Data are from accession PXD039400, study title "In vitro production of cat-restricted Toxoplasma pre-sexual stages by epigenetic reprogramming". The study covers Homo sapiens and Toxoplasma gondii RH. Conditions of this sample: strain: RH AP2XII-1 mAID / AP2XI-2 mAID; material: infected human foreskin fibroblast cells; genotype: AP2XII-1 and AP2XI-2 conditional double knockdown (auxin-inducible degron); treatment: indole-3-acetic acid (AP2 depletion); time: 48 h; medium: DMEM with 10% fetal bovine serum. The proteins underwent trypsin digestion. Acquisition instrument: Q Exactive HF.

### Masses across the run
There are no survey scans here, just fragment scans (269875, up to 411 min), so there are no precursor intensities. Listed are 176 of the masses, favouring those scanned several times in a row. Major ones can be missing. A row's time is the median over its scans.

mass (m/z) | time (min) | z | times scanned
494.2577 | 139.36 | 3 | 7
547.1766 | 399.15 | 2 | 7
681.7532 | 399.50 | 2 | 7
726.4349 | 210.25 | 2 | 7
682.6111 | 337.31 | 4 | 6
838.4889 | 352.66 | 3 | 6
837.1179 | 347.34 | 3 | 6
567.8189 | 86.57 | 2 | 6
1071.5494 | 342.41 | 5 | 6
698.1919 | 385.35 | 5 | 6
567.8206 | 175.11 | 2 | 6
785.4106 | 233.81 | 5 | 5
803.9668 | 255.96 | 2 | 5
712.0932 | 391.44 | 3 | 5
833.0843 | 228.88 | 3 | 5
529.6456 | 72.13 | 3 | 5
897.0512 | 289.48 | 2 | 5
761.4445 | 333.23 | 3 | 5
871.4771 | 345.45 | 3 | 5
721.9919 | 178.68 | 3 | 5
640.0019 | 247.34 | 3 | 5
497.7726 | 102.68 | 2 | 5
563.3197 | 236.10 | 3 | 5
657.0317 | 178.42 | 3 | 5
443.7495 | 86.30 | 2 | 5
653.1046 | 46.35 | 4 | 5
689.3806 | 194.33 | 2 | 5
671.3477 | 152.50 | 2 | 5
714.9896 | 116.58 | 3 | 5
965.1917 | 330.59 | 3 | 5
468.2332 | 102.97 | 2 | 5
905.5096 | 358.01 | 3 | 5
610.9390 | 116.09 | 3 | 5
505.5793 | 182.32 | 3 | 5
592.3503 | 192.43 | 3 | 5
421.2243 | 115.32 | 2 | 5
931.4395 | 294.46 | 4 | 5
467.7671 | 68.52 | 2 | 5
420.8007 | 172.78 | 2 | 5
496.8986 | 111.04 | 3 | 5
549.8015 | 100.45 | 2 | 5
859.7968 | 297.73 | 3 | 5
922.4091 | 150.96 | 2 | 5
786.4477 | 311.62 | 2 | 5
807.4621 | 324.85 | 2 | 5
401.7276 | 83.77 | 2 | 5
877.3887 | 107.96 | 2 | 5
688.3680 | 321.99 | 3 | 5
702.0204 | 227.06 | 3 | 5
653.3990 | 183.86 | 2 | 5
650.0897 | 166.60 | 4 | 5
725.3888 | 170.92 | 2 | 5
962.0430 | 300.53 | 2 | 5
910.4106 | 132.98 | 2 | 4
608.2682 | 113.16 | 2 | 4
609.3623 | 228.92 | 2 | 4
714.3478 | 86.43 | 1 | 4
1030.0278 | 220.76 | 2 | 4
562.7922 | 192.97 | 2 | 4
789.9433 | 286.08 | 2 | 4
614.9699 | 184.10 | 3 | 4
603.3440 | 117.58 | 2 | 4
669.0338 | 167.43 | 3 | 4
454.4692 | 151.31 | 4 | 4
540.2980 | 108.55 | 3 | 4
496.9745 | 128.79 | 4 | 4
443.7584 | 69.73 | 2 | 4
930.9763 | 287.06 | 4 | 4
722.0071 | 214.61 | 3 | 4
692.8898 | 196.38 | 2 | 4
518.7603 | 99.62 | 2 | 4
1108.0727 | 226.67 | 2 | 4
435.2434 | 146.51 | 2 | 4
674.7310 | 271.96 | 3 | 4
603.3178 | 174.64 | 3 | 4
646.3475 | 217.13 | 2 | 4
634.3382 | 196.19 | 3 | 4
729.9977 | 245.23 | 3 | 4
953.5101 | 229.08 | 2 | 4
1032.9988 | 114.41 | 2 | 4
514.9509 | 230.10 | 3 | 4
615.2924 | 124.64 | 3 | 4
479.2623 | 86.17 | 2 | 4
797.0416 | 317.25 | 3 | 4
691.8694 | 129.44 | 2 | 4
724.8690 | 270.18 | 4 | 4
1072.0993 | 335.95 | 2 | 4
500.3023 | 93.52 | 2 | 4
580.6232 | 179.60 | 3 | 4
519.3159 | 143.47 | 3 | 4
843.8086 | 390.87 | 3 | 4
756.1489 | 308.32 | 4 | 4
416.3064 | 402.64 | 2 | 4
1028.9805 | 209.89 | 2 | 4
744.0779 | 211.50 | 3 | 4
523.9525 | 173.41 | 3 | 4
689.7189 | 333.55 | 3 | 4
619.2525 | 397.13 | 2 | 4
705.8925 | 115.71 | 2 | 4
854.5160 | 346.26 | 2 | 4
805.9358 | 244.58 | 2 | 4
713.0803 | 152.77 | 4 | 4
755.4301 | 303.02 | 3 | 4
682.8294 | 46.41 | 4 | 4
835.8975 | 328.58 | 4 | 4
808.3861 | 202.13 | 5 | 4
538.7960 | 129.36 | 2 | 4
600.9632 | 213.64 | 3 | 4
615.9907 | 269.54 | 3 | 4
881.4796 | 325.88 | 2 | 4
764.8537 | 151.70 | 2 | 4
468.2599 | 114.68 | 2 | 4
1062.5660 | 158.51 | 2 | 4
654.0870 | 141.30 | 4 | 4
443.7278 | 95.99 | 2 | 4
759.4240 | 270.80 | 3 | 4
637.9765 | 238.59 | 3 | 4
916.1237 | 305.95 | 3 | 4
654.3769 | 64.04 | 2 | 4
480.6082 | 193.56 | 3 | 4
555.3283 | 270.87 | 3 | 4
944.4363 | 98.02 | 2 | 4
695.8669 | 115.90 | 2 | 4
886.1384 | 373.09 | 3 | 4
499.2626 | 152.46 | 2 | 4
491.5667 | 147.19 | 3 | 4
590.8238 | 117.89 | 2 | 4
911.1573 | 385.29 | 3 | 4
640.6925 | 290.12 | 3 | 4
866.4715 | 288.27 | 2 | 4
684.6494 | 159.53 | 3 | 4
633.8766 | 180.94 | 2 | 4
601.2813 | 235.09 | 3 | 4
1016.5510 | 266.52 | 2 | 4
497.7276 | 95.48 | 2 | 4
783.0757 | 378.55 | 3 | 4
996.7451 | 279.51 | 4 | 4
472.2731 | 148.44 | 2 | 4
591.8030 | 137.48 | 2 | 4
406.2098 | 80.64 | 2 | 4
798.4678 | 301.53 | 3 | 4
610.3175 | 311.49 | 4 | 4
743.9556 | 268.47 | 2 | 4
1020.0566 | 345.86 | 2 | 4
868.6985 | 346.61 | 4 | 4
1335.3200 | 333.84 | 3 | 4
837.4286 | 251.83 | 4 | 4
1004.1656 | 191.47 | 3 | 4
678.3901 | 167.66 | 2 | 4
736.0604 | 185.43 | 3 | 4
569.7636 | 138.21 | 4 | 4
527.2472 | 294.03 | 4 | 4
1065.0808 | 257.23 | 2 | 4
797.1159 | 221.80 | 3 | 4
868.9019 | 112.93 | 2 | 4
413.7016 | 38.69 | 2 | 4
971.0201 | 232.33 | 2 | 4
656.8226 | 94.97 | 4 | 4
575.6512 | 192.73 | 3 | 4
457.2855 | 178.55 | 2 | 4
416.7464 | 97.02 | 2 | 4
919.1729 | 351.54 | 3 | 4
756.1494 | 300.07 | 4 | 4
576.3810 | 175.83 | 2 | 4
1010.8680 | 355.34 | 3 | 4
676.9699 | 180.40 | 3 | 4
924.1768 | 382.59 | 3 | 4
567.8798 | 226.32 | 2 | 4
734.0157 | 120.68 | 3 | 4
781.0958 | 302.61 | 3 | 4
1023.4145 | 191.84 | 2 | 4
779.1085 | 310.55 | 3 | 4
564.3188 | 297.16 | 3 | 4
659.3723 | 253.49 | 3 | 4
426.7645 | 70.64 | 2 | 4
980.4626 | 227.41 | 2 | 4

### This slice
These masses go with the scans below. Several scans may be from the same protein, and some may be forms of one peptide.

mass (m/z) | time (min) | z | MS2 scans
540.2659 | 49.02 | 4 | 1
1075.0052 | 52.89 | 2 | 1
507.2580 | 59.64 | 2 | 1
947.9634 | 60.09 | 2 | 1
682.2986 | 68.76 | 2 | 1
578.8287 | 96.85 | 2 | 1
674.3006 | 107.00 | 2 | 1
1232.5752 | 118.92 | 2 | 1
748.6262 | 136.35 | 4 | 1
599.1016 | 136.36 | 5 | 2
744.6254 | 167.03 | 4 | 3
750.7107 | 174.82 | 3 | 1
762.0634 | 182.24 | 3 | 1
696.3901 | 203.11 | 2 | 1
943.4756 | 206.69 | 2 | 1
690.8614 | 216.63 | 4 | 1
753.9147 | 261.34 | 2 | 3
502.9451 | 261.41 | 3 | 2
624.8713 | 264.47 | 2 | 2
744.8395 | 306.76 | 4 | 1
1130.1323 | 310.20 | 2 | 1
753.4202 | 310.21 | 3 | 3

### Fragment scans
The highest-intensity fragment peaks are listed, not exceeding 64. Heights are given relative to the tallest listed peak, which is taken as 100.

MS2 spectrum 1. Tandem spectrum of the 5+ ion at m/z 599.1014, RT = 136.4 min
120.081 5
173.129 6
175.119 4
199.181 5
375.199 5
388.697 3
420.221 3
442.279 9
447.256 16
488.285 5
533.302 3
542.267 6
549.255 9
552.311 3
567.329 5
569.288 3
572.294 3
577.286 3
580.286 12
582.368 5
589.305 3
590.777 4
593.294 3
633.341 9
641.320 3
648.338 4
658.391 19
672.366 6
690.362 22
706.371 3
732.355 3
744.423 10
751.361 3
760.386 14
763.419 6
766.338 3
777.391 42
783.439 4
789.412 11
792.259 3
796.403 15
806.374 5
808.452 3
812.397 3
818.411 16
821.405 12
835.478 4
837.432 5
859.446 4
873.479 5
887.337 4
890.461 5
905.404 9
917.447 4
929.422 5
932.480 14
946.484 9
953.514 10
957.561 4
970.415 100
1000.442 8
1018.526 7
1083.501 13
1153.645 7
Leading candidate: KFIQENIFGIC[+57.0215]PHM[+15.9949]TEDNKDLIQGK (60%)
Protein: Protein disulfide-isomerase A3 (PDIA3, P30101, Homo sapiens), if the peptide is right
Annotation: y14 2+ at 821.405, b6 at 760.386, b7 +I at 873.479, y14-H2O 2+ at 812.397, imm F at 120.081

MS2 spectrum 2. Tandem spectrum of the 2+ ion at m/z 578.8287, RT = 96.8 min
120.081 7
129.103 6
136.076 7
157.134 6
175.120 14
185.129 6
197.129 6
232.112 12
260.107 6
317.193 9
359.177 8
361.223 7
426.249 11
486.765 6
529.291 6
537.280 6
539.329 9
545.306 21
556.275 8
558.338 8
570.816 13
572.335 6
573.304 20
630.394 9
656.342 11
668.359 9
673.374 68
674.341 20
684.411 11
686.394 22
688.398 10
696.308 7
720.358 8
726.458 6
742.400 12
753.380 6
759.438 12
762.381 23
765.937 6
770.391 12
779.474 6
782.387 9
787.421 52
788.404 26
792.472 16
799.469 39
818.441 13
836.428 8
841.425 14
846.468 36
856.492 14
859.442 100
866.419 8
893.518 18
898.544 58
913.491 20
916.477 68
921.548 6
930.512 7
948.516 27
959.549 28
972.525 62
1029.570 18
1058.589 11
Leading candidate: ALIADTHFLR (99%)
Protein: Uncharacterized protein (TGRH88_062010, A0A7J6JTW8, Toxoplasma gondii)
Annotation: y1 +R at 175.120, y4 +HFL at 572.335, y5 +T at 673.374, y6 +D at 788.404, y7 +A at 859.442, y8 +I at 972.525, y8 2+ at 486.765, b2 +AL at 185.129, y5-NH3 at 656.342, y6-H2O at 770.391, y7-H2O at 841.425, a2 at 157.134, imm F at 120.081

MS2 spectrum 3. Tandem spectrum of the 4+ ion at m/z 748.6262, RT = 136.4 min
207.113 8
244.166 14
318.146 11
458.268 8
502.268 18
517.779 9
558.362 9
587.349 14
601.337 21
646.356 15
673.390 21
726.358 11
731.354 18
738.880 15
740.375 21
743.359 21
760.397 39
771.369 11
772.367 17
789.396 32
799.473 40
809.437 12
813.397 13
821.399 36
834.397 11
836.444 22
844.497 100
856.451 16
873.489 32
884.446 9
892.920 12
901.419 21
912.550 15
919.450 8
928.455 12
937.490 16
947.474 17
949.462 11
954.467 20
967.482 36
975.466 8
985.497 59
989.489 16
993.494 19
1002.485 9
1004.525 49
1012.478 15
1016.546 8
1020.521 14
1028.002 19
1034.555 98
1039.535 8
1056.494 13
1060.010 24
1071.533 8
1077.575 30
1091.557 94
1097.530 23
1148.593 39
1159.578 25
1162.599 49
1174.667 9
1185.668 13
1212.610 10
Leading candidate: KFIQENIFGIC[+57.0215]PHM[+15.9949]TEDNKDLIQGK (90%)
Protein: Protein disulfide-isomerase A3 (PDIA3, P30101, Homo sapiens)
Annotation: y5 at 558.362, y6 +D at 673.390, y8 2+ +NK at 458.268, y14 2+ at 821.399, y15 2+ +C[+57.0215] at 901.419, y18 2+ +FGI at 1060.010, b5 at 646.356, b6 +N at 760.397, b7 +I at 873.489, b9 +FG at 1077.575, y14-CH4SO 2+ at 789.396, y18-CH4SO 2+ at 1028.002, b7-NH3 at 856.451, b8-NH3 2+ at 502.268
Further peaks fit a co-eluting peptide: SFTASC[+57.0215]PVSAFVPK, 2+, precursor 749.38. Ions: y2 at 244.166, y8 at 844.497, y9 at 1004.525, y10 at 1091.557, y11 at 1162.599

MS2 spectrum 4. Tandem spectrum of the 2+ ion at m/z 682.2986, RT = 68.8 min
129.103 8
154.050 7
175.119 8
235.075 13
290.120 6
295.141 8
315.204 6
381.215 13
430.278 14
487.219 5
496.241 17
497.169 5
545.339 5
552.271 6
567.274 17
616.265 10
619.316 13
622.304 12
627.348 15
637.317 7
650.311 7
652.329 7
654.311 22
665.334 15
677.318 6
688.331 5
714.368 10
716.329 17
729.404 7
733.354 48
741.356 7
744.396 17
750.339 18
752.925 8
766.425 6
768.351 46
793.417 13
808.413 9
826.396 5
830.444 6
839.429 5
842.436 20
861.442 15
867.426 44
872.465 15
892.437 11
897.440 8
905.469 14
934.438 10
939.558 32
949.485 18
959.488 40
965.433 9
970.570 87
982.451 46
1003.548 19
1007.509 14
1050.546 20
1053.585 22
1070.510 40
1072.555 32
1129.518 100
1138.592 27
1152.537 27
Leading candidate: SM[+15.9949]FDVNSADFSK (99%)
Protein: Serpin (Serine proteinase inhibitor) superfamily protein (TGRH88_060560, A0A7J6JUB9, Toxoplasma gondii)
Annotation: y3 +FSK at 381.215, y4 +D at 496.241, y5 +A at 567.274, y6 +S at 654.311, y7 +N at 768.351, y8 +V at 867.426, y9 +D at 982.451, y10 +F at 1129.518, b2 +SM[+15.9949] at 235.075, b4 +FD at 497.169, y1-H2O at 129.103, y7-H2O at 750.339

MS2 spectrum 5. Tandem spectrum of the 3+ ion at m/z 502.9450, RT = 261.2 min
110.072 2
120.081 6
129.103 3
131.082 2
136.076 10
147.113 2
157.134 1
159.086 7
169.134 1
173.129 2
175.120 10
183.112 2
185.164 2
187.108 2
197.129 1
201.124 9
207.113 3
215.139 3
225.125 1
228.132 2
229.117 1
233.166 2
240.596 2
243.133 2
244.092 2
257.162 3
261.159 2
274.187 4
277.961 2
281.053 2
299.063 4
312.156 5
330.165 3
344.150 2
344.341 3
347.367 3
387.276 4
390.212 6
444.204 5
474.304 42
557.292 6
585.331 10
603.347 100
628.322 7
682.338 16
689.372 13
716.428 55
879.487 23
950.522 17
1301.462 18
Leading candidate: SAELGVAYIESLVR (99%)
Protein: Serpin (Serine proteinase inhibitor) superfamily protein (TGRH88_060560, A0A7J6JUB9, Toxoplasma gondii)
Annotation: y1 +R at 175.120, y2 +V at 274.187, y3 +L at 387.276, y4 +S at 474.304, y5 +E at 603.347, y6 +I at 716.428, y7 +Y at 879.487, y8 +A at 950.522, b6 at 557.292, b7 +A at 628.322, y2-NH3 at 257.162, y5-H2O at 585.331, a2 at 131.082, int. SL-CO at 173.129, int. SL-H2O at 183.112, int. SL at 201.124, int. EL-CO at 215.139, int. EL-H2O at 225.125, int. GVA at 228.132, int. EL at 243.133, int. IES-H2O at 312.156, int. IES at 330.165, imm Y at 136.076

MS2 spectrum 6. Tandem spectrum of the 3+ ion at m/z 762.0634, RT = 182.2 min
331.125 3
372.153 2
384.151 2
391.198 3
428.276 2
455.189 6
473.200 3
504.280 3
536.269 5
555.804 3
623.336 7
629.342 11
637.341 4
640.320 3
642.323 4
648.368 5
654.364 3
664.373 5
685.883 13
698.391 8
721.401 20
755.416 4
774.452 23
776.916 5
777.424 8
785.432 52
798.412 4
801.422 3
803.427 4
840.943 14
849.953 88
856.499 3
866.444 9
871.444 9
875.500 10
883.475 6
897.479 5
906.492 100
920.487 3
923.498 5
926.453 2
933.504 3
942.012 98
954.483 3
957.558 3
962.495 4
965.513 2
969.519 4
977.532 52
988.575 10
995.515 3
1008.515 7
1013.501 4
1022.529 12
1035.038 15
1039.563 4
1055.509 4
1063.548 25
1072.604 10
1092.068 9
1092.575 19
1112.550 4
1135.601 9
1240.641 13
Leading candidate: TGGDAALEQALFAGVQTPERPR (99%)
Protein: Uncharacterized protein (TGRH88_062010, A0A7J6JTW8, Toxoplasma gondii)
Annotation: y3 +RPR at 428.276, y5 +PE at 654.364, y6 +T at 755.416, y7 +Q at 883.475, y9 +GV at 1039.563, y10 2+ +A at 555.804, y11 2+ +F at 629.342, y12 2+ +L at 685.883, y13 2+ +A at 721.401, y14 2+ +Q at 785.432, y15 2+ +E at 849.953, y16 2+ +L at 906.492, y17 2+ +A at 942.012, y18 2+ +A at 977.532, y19 2+ +D at 1035.038, y20 2+ +G at 1063.548, y21 2+ +G at 1092.068, b4 at 331.125, b6 +AA at 473.200, y5-NH3 at 637.341, y7-NH3 at 866.444, y8-NH3 at 965.513, y9-NH3 at 1022.529, y11-NH3 at 1240.641, y14-NH3 2+ at 776.916, y15-H2O 2+ at 840.943, y16-H2O 2+ at 897.479, y17-NH3 2+ at 933.504, b5-H2O at 384.151, b6-H2O at 455.189, y14-NH3 2+ iso1 at 777.424, y21 2+ iso1 at 1092.575

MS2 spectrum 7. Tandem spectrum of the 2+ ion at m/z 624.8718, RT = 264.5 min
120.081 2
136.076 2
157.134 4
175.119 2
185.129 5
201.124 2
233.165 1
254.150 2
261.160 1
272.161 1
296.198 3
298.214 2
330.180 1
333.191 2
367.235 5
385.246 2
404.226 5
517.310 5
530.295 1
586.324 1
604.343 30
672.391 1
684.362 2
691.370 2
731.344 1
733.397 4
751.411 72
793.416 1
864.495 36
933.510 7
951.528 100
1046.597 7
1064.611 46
Leading candidate: ALLSLFSLAASR (99%)
Protein: Uncharacterized protein (TGRH88_062010, A0A7J6JTW8, Toxoplasma gondii)
Annotation: y1 +R at 175.119, y3 +AS at 333.191, y4 +A at 404.226, y5 +L at 517.310, y6 +S at 604.343, y7 +F at 751.411, y8 +L at 864.495, y9 +S at 951.528, y10 +L at 1064.611, b2 +AL at 185.129, b3 +L at 298.214, b4 +S at 385.246, y7-H2O at 733.397, y9-H2O at 933.510, y10-H2O at 1046.597, b4-H2O at 367.235, a2 at 157.134, int. LS at 201.124, int. LF-CO at 233.165, int. SLA-H2O at 254.150, int. LF at 261.160, int. SLA at 272.161, imm F at 120.081

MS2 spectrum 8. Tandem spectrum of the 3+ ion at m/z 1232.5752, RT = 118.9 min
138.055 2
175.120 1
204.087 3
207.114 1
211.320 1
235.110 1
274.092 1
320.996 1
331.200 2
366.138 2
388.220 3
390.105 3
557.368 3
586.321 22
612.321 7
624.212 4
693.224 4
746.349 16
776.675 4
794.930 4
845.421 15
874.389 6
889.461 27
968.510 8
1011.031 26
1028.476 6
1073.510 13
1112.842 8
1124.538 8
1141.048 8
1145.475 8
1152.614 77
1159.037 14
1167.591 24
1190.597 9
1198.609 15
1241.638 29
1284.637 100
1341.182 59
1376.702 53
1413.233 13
Leading candidate: SFNC[+57.0215]DSC[+57.0215]AALSSSSAQSGVSGRPEVPPIVC[+57.0215]PTGPSK at M+2 (90%)
Protein: Uncharacterized protein (TGRH88_062010, A0A7J6JTW8, Toxoplasma gondii)
Annotation: y3 +PSK at 331.200, y4 +G at 388.220, y6 +PT at 586.321, y7 +C[+57.0215] at 746.349, y8 +V at 845.421, y11 +PPI at 1152.614, y17 2+ at 889.461, y20 2+ +SGV at 1011.031, y26 2+ at 1284.637, y27 2+ +L at 1341.182, y28 2+ +A at 1376.702, b2 +SF at 235.110, b5 +NC[+57.0215]D at 624.212, b6-H2O at 693.224, a2 at 207.114

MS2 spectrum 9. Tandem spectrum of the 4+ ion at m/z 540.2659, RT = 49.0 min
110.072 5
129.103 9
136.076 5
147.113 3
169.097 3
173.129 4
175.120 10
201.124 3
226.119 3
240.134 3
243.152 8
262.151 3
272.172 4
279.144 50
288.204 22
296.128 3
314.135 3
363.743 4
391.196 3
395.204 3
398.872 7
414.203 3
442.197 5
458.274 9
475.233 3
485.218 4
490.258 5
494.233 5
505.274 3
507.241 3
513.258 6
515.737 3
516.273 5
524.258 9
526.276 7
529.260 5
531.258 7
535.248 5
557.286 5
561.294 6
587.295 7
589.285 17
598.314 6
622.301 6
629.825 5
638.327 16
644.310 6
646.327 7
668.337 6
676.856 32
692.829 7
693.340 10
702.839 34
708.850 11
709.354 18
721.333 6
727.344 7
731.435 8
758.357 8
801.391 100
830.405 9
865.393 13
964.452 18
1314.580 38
Leading candidate: RREDPARPTDVGSC[+57.0215]ASDLR (90%)
Protein: Uncharacterized protein (TGRH88_062010, A0A7J6JTW8, Toxoplasma gondii)
Annotation: y1 +R at 175.120, y2 +L at 288.204, y4 +SD at 490.258, y6 +C[+57.0215]A at 721.333, y8 +GS at 865.393, y9 +V at 964.452, y15 2+ at 801.391, b4 at 557.286, b4 2+ at 279.144, b10 3+ at 398.872, b10-NH3 2+ at 589.285, b11-H2O 2+ at 638.327, int. PA at 169.097, int. PTD-H2O at 296.128, int. PTD at 314.135

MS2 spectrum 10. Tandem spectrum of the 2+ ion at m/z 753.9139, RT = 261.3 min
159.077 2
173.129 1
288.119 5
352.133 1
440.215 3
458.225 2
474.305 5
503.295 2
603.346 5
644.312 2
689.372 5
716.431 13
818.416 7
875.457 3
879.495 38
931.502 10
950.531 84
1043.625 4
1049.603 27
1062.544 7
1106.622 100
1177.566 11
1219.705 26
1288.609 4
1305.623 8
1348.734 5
Same neutral mass as scan 5, in a different charge state and at about the same time. Shared peaks include that scan's y4, y5, y6, y7 and y8.
Leading candidate: SAELGVAYIESLVR (99%)
Protein: Serpin (Serine proteinase inhibitor) superfamily protein (TGRH88_060560, A0A7J6JUB9, Toxoplasma gondii)
Annotation: y4 at 474.305, y5 +E at 603.346, y6 +I at 716.431, y7 +Y at 879.495, y8 +A at 950.531, y9 +V at 1049.603, y10 +G at 1106.622, y11 +L at 1219.705, b2 +SA at 159.077, b3 +E at 288.119, b5 +LG at 458.225, b5-H2O at 440.215

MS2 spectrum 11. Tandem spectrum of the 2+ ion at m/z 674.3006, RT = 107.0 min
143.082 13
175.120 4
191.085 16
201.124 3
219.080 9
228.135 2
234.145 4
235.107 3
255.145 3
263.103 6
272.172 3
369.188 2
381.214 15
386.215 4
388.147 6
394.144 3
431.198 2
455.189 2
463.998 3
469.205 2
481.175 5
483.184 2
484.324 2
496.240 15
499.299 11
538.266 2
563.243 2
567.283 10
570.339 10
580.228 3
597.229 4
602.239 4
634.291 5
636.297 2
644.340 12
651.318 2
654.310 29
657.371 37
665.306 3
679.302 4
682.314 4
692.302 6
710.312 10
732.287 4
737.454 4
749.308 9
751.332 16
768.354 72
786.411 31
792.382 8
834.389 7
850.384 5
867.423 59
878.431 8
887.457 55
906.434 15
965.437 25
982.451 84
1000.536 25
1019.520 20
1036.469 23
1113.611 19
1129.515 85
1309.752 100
Relative to scan 4, the neutral mass is about 16.00 Da lighter. Shared peaks include that scan's y3, y4, y5, y6, y7, y8, y9 and y10. Moved by the same mass: that scan's b2 to 219.080, b4 to 481.175.
Leading candidate: SMFDVNSADFSK (99%)
Protein: Serpin (Serine proteinase inhibitor) superfamily protein (TGRH88_060560, A0A7J6JUB9, Toxoplasma gondii)
Annotation: y2 +SK at 234.145, y3 +F at 381.214, y4 +D at 496.240, y5 +A at 567.283, y6 +S at 654.310, y7 +N at 768.354, y8 +V at 867.423, y9 +D at 982.451, y10 +F at 1129.515, b2 +SM at 219.080, b4 +FD at 481.175, y6-H2O at 636.297, y7-NH3 at 751.332, a2 at 191.085, int. FS at 235.107, int. FD at 263.103, int. NSAD at 388.147, int. MFD at 394.144

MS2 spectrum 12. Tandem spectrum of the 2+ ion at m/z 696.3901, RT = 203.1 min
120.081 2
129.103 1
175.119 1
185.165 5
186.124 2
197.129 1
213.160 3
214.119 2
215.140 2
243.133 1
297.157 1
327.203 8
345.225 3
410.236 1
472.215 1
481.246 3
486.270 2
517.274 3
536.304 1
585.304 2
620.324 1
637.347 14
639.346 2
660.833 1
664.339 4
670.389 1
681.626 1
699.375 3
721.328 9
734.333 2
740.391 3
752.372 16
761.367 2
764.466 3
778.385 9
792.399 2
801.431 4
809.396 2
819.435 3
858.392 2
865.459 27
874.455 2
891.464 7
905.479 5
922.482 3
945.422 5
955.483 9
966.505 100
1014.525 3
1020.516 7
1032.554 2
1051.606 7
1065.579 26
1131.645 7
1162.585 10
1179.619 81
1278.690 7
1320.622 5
Leading candidate: IVNVTIDRPFAF (99%)
Protein: Serpin (Serine proteinase inhibitor) superfamily protein (TGRH88_060560, A0A7J6JUB9, Toxoplasma gondii)
Annotation: y4 at 481.246, y5 +R at 637.347, y6 +D at 752.372, y7 +I at 865.459, y8 +T at 966.505, y9 +V at 1065.579, y10 +N at 1179.619, y11 +V at 1278.690, b2 +IV at 213.160, b3 +N at 327.203, y5-NH3 at 620.324, y10-NH3 at 1162.585, a2 at 185.165, int. VN-CO at 186.124, int. TI-H2O at 197.129, int. VN at 214.119, int. TI at 215.140, int. TIDR at 486.270, imm F at 120.081

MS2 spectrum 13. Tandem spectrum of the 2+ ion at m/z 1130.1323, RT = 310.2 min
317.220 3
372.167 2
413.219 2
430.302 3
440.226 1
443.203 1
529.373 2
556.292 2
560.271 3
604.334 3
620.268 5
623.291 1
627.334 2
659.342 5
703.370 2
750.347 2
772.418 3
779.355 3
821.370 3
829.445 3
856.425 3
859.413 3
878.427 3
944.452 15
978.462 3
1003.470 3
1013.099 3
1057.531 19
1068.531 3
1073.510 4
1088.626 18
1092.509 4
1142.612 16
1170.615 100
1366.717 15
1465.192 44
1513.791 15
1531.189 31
Leading candidate: LSSAANREDLIPVFSEVLGIK at M+1 (90%)
Protein: Serpin (Serine proteinase inhibitor) superfamily protein (TGRH88_060560, A0A7J6JUB9, Toxoplasma gondii)
Annotation: y3 +GIK at 317.220, y4 +L at 430.302, y5 +V at 529.373, y10 at 1088.626, b9 at 944.452, b10 +L at 1057.531, b11 +I at 1170.615, b13 +PV at 1366.717, b14 +F at 1513.791, b16-H2O 2+ at 856.425, int. PVFSE at 560.271, int. PVFSEV at 659.342

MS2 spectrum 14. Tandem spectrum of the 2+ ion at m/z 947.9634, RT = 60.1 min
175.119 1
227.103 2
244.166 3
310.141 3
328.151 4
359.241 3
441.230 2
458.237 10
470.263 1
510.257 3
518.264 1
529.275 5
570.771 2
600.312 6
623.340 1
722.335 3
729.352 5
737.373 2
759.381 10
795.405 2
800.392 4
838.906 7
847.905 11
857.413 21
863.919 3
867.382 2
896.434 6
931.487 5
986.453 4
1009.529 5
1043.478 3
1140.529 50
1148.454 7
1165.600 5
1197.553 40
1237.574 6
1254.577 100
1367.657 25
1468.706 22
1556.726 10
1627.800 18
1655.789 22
Leading candidate: LSPETLGGPGEGAEAAPEGR (99%)
Protein: Uncharacterized protein (TGRH88_062010, A0A7J6JTW8, Toxoplasma gondii)
Annotation: y1 +R at 175.119, y4 +PEG at 458.237, y5 +A at 529.275, y6 +A at 600.312, y7 +E at 729.352, y8 +A at 800.392, y9 +G at 857.413, y10 +E at 986.453, y11 +G at 1043.478, y12 +P at 1140.529, y12 2+ at 570.771, y13 +G at 1197.553, y14 +G at 1254.577, y15 +L at 1367.657, y16 +T at 1468.706, y18 2+ +PE at 847.905, y18-H2O 2+ at 838.906, b5-H2O at 510.257, b6-H2O at 623.340, int. PE at 227.103, int. PET-H2O at 310.141, int. PET at 328.151

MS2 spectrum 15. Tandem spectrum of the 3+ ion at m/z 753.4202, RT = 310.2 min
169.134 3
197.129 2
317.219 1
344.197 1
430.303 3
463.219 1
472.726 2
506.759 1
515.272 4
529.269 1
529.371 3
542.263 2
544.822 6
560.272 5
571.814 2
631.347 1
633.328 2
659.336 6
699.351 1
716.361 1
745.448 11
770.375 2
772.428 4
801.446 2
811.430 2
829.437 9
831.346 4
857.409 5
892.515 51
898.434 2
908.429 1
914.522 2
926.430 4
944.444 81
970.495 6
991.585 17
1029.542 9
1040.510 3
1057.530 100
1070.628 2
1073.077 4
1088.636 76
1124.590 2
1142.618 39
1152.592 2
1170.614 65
Leading candidate: LSSAANREDLIPVFSEVLGIK (99%)
Protein: Serpin (Serine proteinase inhibitor) superfamily protein (TGRH88_060560, A0A7J6JUB9, Toxoplasma gondii)
Annotation: y3 +GIK at 317.219, y4 +L at 430.303, y5 +V at 529.371, y7 +SE at 745.448, y8 +F at 892.515, y9 +V at 991.585, y10 +P at 1088.636, y10 2+ at 544.822, y20 2+ at 1073.077, b9 at 944.444, b9 2+ at 472.726, b10 +L at 1057.530, b10 2+ at 529.269, b11 +I at 1170.614, y10-H2O at 1070.628, b9-H2O at 926.430, b10-NH3 at 1040.510, b11-H2O at 1152.592, a11 at 1142.618, int. PV-CO at 169.134, int. PV at 197.129, int. PVF at 344.197, int. VFSE at 463.219, int. PVFSE at 560.272, int. PVFSEV at 659.336

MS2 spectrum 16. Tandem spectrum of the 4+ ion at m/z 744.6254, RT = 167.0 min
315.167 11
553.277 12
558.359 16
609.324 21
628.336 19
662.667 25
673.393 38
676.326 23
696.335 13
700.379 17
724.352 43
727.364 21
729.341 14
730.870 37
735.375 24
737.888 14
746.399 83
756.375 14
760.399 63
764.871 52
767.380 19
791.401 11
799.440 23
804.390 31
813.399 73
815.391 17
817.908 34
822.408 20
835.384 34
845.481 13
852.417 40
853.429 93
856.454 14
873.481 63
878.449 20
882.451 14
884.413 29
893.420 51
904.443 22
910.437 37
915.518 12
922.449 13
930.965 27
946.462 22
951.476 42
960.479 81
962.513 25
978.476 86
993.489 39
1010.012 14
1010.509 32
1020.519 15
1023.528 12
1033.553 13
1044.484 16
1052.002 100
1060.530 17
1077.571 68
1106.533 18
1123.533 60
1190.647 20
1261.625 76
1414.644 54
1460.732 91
Compared with scan 3, this peptide measures about 16.00 Da lighter. Recurring here: scan 3's b6, b7, b9, y5 and y6. Moved by the same mass, divided by the ion's charge: that scan's y14 2+ to 813.399, y15 2+ to 893.420, y18 2+ to 1052.002.
Leading candidate: KFIQENIFGIC[+57.0215]PHMTEDNKDLIQGK (90%)
Protein: Protein disulfide-isomerase A3 (PDIA3, P30101, Homo sapiens)
Annotation: y5 at 558.359, y6 +D at 673.393, y8 +NK at 915.518, y12 2+ at 696.335, y13 2+ +H at 764.871, y14 2+ +P at 813.399, y15 2+ +C[+57.0215] at 893.420, y17 2+ +GI at 978.476, y18 2+ +F at 1052.002, b6 at 760.399, b7 +I at 873.481, b9 +FG at 1077.571, b10 +I at 1190.647, y3-NH3 at 315.167, y14-H2O 2+ at 804.390, y15-H2O 2+ at 884.413, b5-H2O at 628.336, b7-NH3 at 856.454, b9-NH3 at 1060.530, a7 at 845.481
Further peaks fit a co-eluting peptide: EQLPLHVYQGDVQDFSDLK, 3+, precursor 744.37. Ions: y5 at 609.324, y6 at 724.352, y8 at 951.476, y12 at 1414.644

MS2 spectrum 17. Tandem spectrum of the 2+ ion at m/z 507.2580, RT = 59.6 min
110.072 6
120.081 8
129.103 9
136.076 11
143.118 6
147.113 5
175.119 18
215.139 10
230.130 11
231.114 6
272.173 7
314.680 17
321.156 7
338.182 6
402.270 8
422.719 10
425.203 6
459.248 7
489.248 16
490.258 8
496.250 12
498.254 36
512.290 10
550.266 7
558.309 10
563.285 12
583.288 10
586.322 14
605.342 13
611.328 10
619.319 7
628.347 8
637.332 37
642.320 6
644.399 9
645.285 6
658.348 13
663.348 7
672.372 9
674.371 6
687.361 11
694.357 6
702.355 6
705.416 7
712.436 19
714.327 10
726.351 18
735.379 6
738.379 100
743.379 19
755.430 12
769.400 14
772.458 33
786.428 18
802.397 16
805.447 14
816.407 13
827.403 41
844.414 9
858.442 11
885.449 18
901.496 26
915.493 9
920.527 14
Leading candidate: QFTEGLYR (99%)
Protein: Uncharacterized protein (TGRH88_062010, A0A7J6JTW8, Toxoplasma gondii)
Annotation: y1 +R at 175.119, y2 +Y at 338.182, y5 +EGL at 637.332, y6 +T at 738.379, y7 +F at 885.449, y2-NH3 at 321.156, y5-H2O at 619.319, precursor-H2O 2+ at 498.254, imm F at 120.081, imm Y at 136.076

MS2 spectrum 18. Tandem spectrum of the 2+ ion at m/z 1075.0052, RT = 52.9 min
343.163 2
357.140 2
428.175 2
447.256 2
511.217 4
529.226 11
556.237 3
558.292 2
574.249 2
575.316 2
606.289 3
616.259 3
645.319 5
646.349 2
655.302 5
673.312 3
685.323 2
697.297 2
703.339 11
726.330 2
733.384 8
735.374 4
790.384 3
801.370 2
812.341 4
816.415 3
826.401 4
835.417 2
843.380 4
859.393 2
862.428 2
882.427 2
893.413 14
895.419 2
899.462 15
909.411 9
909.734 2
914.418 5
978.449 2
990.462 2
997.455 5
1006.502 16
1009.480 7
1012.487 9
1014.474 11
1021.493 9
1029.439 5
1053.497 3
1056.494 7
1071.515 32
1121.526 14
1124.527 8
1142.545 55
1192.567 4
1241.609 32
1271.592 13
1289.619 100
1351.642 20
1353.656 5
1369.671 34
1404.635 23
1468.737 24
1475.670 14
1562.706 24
Leading candidate: ATASPSASADPADLC[+57.0215]SAQATQK at M+1 (99%)
Protein: Uncharacterized protein (TGRH88_062010, A0A7J6JTW8, Toxoplasma gondii)
Annotation: y4 at 447.256, y5 +Q at 575.316, y6 +A at 646.349, y7 +S at 733.384, y8 +C[+57.0215] at 893.413, y9 +L at 1006.502, y10 +D at 1121.526, y11 +A at 1192.567, y12 +P at 1289.619, y12 2+ at 645.319, y13 +D at 1404.635, y14 +A at 1475.670, y15 +S at 1562.706, y18 2+ +PSA at 909.411, b8 at 673.312, b10 +AD at 859.393, y5-NH3 at 558.292, y12-H2O at 1271.592, b8-H2O at 655.302, b9-H2O at 726.330, int. ASPS at 343.163, int. PSASAD at 529.226

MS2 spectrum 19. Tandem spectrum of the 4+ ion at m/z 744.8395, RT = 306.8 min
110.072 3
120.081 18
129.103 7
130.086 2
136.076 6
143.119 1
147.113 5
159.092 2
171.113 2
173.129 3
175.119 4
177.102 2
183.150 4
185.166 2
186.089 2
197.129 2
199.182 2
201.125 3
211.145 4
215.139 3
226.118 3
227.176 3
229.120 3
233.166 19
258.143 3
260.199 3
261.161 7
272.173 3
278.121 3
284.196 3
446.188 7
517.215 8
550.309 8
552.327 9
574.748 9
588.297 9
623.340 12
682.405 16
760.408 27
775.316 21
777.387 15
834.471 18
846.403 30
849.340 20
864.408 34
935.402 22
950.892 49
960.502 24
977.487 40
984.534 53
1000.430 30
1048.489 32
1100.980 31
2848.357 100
Leading candidate: FISDKDASIVGFFDDSFSEAHSEFLK with a calcium ion in place of two protons (+37.947 Da) (unlocalised) (40%)
Protein: Protein disulfide-isomerase A3 (PDIA3, P30101, Homo sapiens), if the peptide is right
Annotation: y1 +K at 147.113, y2 +L at 260.199, y5 +SEF at 623.340, y6 +H at 760.408, y13 2+ at 775.316, y13 3+ at 517.215, y16 2+ +GFF at 950.892, y17 2+ +V at 1000.430, b2 +FI at 261.161, b7 at 777.387, b8 +S at 864.408, b9 +I at 977.487, y1-H2O at 129.103, y1-NH3 at 130.086, b8-H2O at 846.403, a2 at 233.166, int. IS-CO at 173.129, int. IS at 201.125, int. SDKD at 446.188, imm H at 110.072, imm F at 120.081

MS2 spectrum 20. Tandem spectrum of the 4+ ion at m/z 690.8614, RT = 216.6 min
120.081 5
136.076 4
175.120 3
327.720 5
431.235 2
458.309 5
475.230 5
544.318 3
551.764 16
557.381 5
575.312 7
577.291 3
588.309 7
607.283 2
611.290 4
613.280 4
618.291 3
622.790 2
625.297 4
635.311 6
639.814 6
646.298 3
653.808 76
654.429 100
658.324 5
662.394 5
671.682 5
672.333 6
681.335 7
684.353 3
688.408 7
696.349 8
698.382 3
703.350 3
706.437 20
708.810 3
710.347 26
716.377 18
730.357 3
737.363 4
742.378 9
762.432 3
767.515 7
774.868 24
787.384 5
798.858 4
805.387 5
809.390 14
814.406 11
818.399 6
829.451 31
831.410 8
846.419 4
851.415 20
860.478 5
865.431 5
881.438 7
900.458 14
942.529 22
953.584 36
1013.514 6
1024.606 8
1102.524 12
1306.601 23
Leading candidate: K[+57.0215]TFSHELSDFGLESTAGEIPVVAIR (40%); alternatively KTFSH[+57.0215]ELSDFGLESTAGEIPVVAIR (30%)
Too few site-determining ions to place the modification firmly.
Protein: Protein disulfide-isomerase A3 (PDIA3, P30101, Homo sapiens), if the peptide is right
Annotation for the leading candidate: y1 +R at 175.120, y4 +VAI at 458.309, y5 +V at 557.381, y6 +P at 654.429, y6 2+ at 327.720, y7 +I at 767.515, y9 +GE at 953.584, y10 +A at 1024.606, b5 at 658.324, b6 +E at 787.384, b7 +L at 900.458, b9 +SD at 1102.524, b9 2+ at 551.764, b10 2+ +F at 625.297, b11 +G at 1306.601, b11 2+ at 653.808, b12 2+ +L at 710.347, b13 2+ +E at 774.868, b14 2+ +S at 818.399, b14-H2O 2+ at 809.390, imm F at 120.081

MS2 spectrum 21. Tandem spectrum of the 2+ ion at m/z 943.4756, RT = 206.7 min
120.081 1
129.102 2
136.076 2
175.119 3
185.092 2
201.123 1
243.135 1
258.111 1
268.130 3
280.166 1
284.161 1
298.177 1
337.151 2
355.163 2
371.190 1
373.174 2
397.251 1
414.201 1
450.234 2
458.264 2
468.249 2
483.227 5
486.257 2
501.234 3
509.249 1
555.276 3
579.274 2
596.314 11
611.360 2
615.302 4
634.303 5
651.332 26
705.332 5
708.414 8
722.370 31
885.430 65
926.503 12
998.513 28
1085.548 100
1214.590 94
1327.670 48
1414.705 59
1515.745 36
Leading candidate: VSPSTSLESLYAPTFMR (99%)
Protein: Uncharacterized protein (TGRH88_062010, A0A7J6JTW8, Toxoplasma gondii)
Annotation: y1 +R at 175.119, y5 at 651.332, y6 +A at 722.370, y7 +Y at 885.430, y8 +L at 998.513, y9 +S at 1085.548, y10 +E at 1214.590, y11 +L at 1327.670, y12 +S at 1414.705, y13 +T at 1515.745, b3 +VSP at 284.161, b4 +S at 371.190, y5-NH3 at 634.303, y6-NH3 at 705.332, int. SP at 185.092, int. SL at 201.123, int. LE at 243.135, int. SPST at 373.174, int. PSTSL at 486.257, int. PSTSLE at 615.302, imm F at 120.081, imm Y at 136.076

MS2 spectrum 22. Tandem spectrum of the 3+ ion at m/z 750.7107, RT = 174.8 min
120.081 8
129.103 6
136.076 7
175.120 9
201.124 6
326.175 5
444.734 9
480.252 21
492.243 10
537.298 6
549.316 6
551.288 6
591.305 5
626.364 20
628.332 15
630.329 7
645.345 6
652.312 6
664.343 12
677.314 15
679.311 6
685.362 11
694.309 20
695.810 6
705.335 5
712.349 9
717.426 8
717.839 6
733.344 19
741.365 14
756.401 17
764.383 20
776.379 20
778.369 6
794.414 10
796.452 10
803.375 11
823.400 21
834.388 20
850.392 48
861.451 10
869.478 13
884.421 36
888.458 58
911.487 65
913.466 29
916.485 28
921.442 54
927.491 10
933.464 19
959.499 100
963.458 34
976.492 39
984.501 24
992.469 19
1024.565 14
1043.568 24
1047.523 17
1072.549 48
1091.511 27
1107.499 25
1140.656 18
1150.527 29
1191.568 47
Leading candidate: RLPSTAFDALADAAVGSDTESR (99%)
Protein: Uncharacterized protein (TGRH88_062010, A0A7J6JTW8, Toxoplasma gondii)
Annotation: y1 +R at 175.120, y4 +TES at 492.243, y6 +SD at 694.309, y8 +VG at 850.392, y10 +AA at 992.469, y11 +D at 1107.499, b6 at 626.364, b8 +FD at 888.458, b8 2+ at 444.734, b9 +A at 959.499, b9 2+ at 480.252, b7-NH3 at 756.401, imm F at 120.081

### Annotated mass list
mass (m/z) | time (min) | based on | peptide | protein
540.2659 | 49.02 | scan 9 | RREDPARPTDVGSC[+57.0215]ASDLR | Uncharacterized protein (A0A7J6JTW8)
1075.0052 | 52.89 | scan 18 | ATASPSASADPADLC[+57.0215]SAQATQK at M+1 | Uncharacterized protein (A0A7J6JTW8)
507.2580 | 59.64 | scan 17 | QFTEGLYR | Uncharacterized protein (A0A7J6JTW8)
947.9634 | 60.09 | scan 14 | LSPETLGGPGEGAEAAPEGR | Uncharacterized protein (A0A7J6JTW8)
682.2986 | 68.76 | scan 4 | SM[+15.9949]FDVNSADFSK | Serpin (Serine proteinase inhibitor) superfamily protein (A0A7J6JUB9)
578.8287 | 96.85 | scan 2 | ALIADTHFLR | Uncharacterized protein (A0A7J6JTW8)
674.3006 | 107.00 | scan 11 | SMFDVNSADFSK | Serpin (Serine proteinase inhibitor) superfamily protein (A0A7J6JUB9)
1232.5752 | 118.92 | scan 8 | SFNC[+57.0215]DSC[+57.0215]AALSSSSAQSGVSGRPEVPPIVC[+57.0215]PTGPSK at M+2 | Uncharacterized protein (A0A7J6JTW8)
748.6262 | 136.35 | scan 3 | KFIQENIFGIC[+57.0215]PHM[+15.9949]TEDNKDLIQGK | PDIA3
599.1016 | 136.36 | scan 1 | KFIQENIFGIC[+57.0215]PHM[+15.9949]TEDNKDLIQGK (uncertain) | PDIA3, if the peptide is right
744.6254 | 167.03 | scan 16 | KFIQENIFGIC[+57.0215]PHMTEDNKDLIQGK | PDIA3
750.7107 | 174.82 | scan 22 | RLPSTAFDALADAAVGSDTESR | Uncharacterized protein (A0A7J6JTW8)
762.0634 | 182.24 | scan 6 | TGGDAALEQALFAGVQTPERPR | Uncharacterized protein (A0A7J6JTW8)
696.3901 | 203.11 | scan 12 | IVNVTIDRPFAF | Serpin (Serine proteinase inhibitor) superfamily protein (A0A7J6JUB9)
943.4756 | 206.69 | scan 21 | VSPSTSLESLYAPTFMR | Uncharacterized protein (A0A7J6JTW8)
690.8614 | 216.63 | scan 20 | K[+57.0215]TFSHELSDFGLESTAGEIPVVAIR (only a guess) | PDIA3, if the peptide is right
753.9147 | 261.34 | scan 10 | SAELGVAYIESLVR | Serpin (Serine proteinase inhibitor) superfamily protein (A0A7J6JUB9)
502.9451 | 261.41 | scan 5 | SAELGVAYIESLVR | Serpin (Serine proteinase inhibitor) superfamily protein (A0A7J6JUB9)
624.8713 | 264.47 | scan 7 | ALLSLFSLAASR | Uncharacterized protein (A0A7J6JTW8)
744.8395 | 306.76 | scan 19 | FISDKDASIVGFFDDSFSEAHSEFLK with a calcium ion in place of two protons (+37.947 Da) (unlocalised) (only a guess) | PDIA3, if the peptide is right
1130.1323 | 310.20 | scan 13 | LSSAANREDLIPVFSEVLGIK at M+1 | Serpin (Serine proteinase inhibitor) superfamily protein (A0A7J6JUB9)
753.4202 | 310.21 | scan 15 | LSSAANREDLIPVFSEVLGIK | Serpin (Serine proteinase inhibitor) superfamily protein (A0A7J6JUB9)

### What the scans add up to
- Scans 2, 6, 7, 8, 9, 14, 17, 18, 21 and 22: 10 peptides of Uncharacterized protein (TGRH88_062010, A0A7J6JTW8, Toxoplasma gondii). These scans cover residues 212-233, 297-315, 354-407, 575-591, 621-656, 706-737 and 740-747 of its 861 residues.
- Scans 4, 5, 10, 11, 12, 13 and 15: 4 peptides of Serpin (Serine proteinase inhibitor) superfamily protein (TGRH88_060560, A0A7J6JUB9, Toxoplasma gondii). These scans cover residues 274-287, 312-344 and 390-401 of its 432 residues.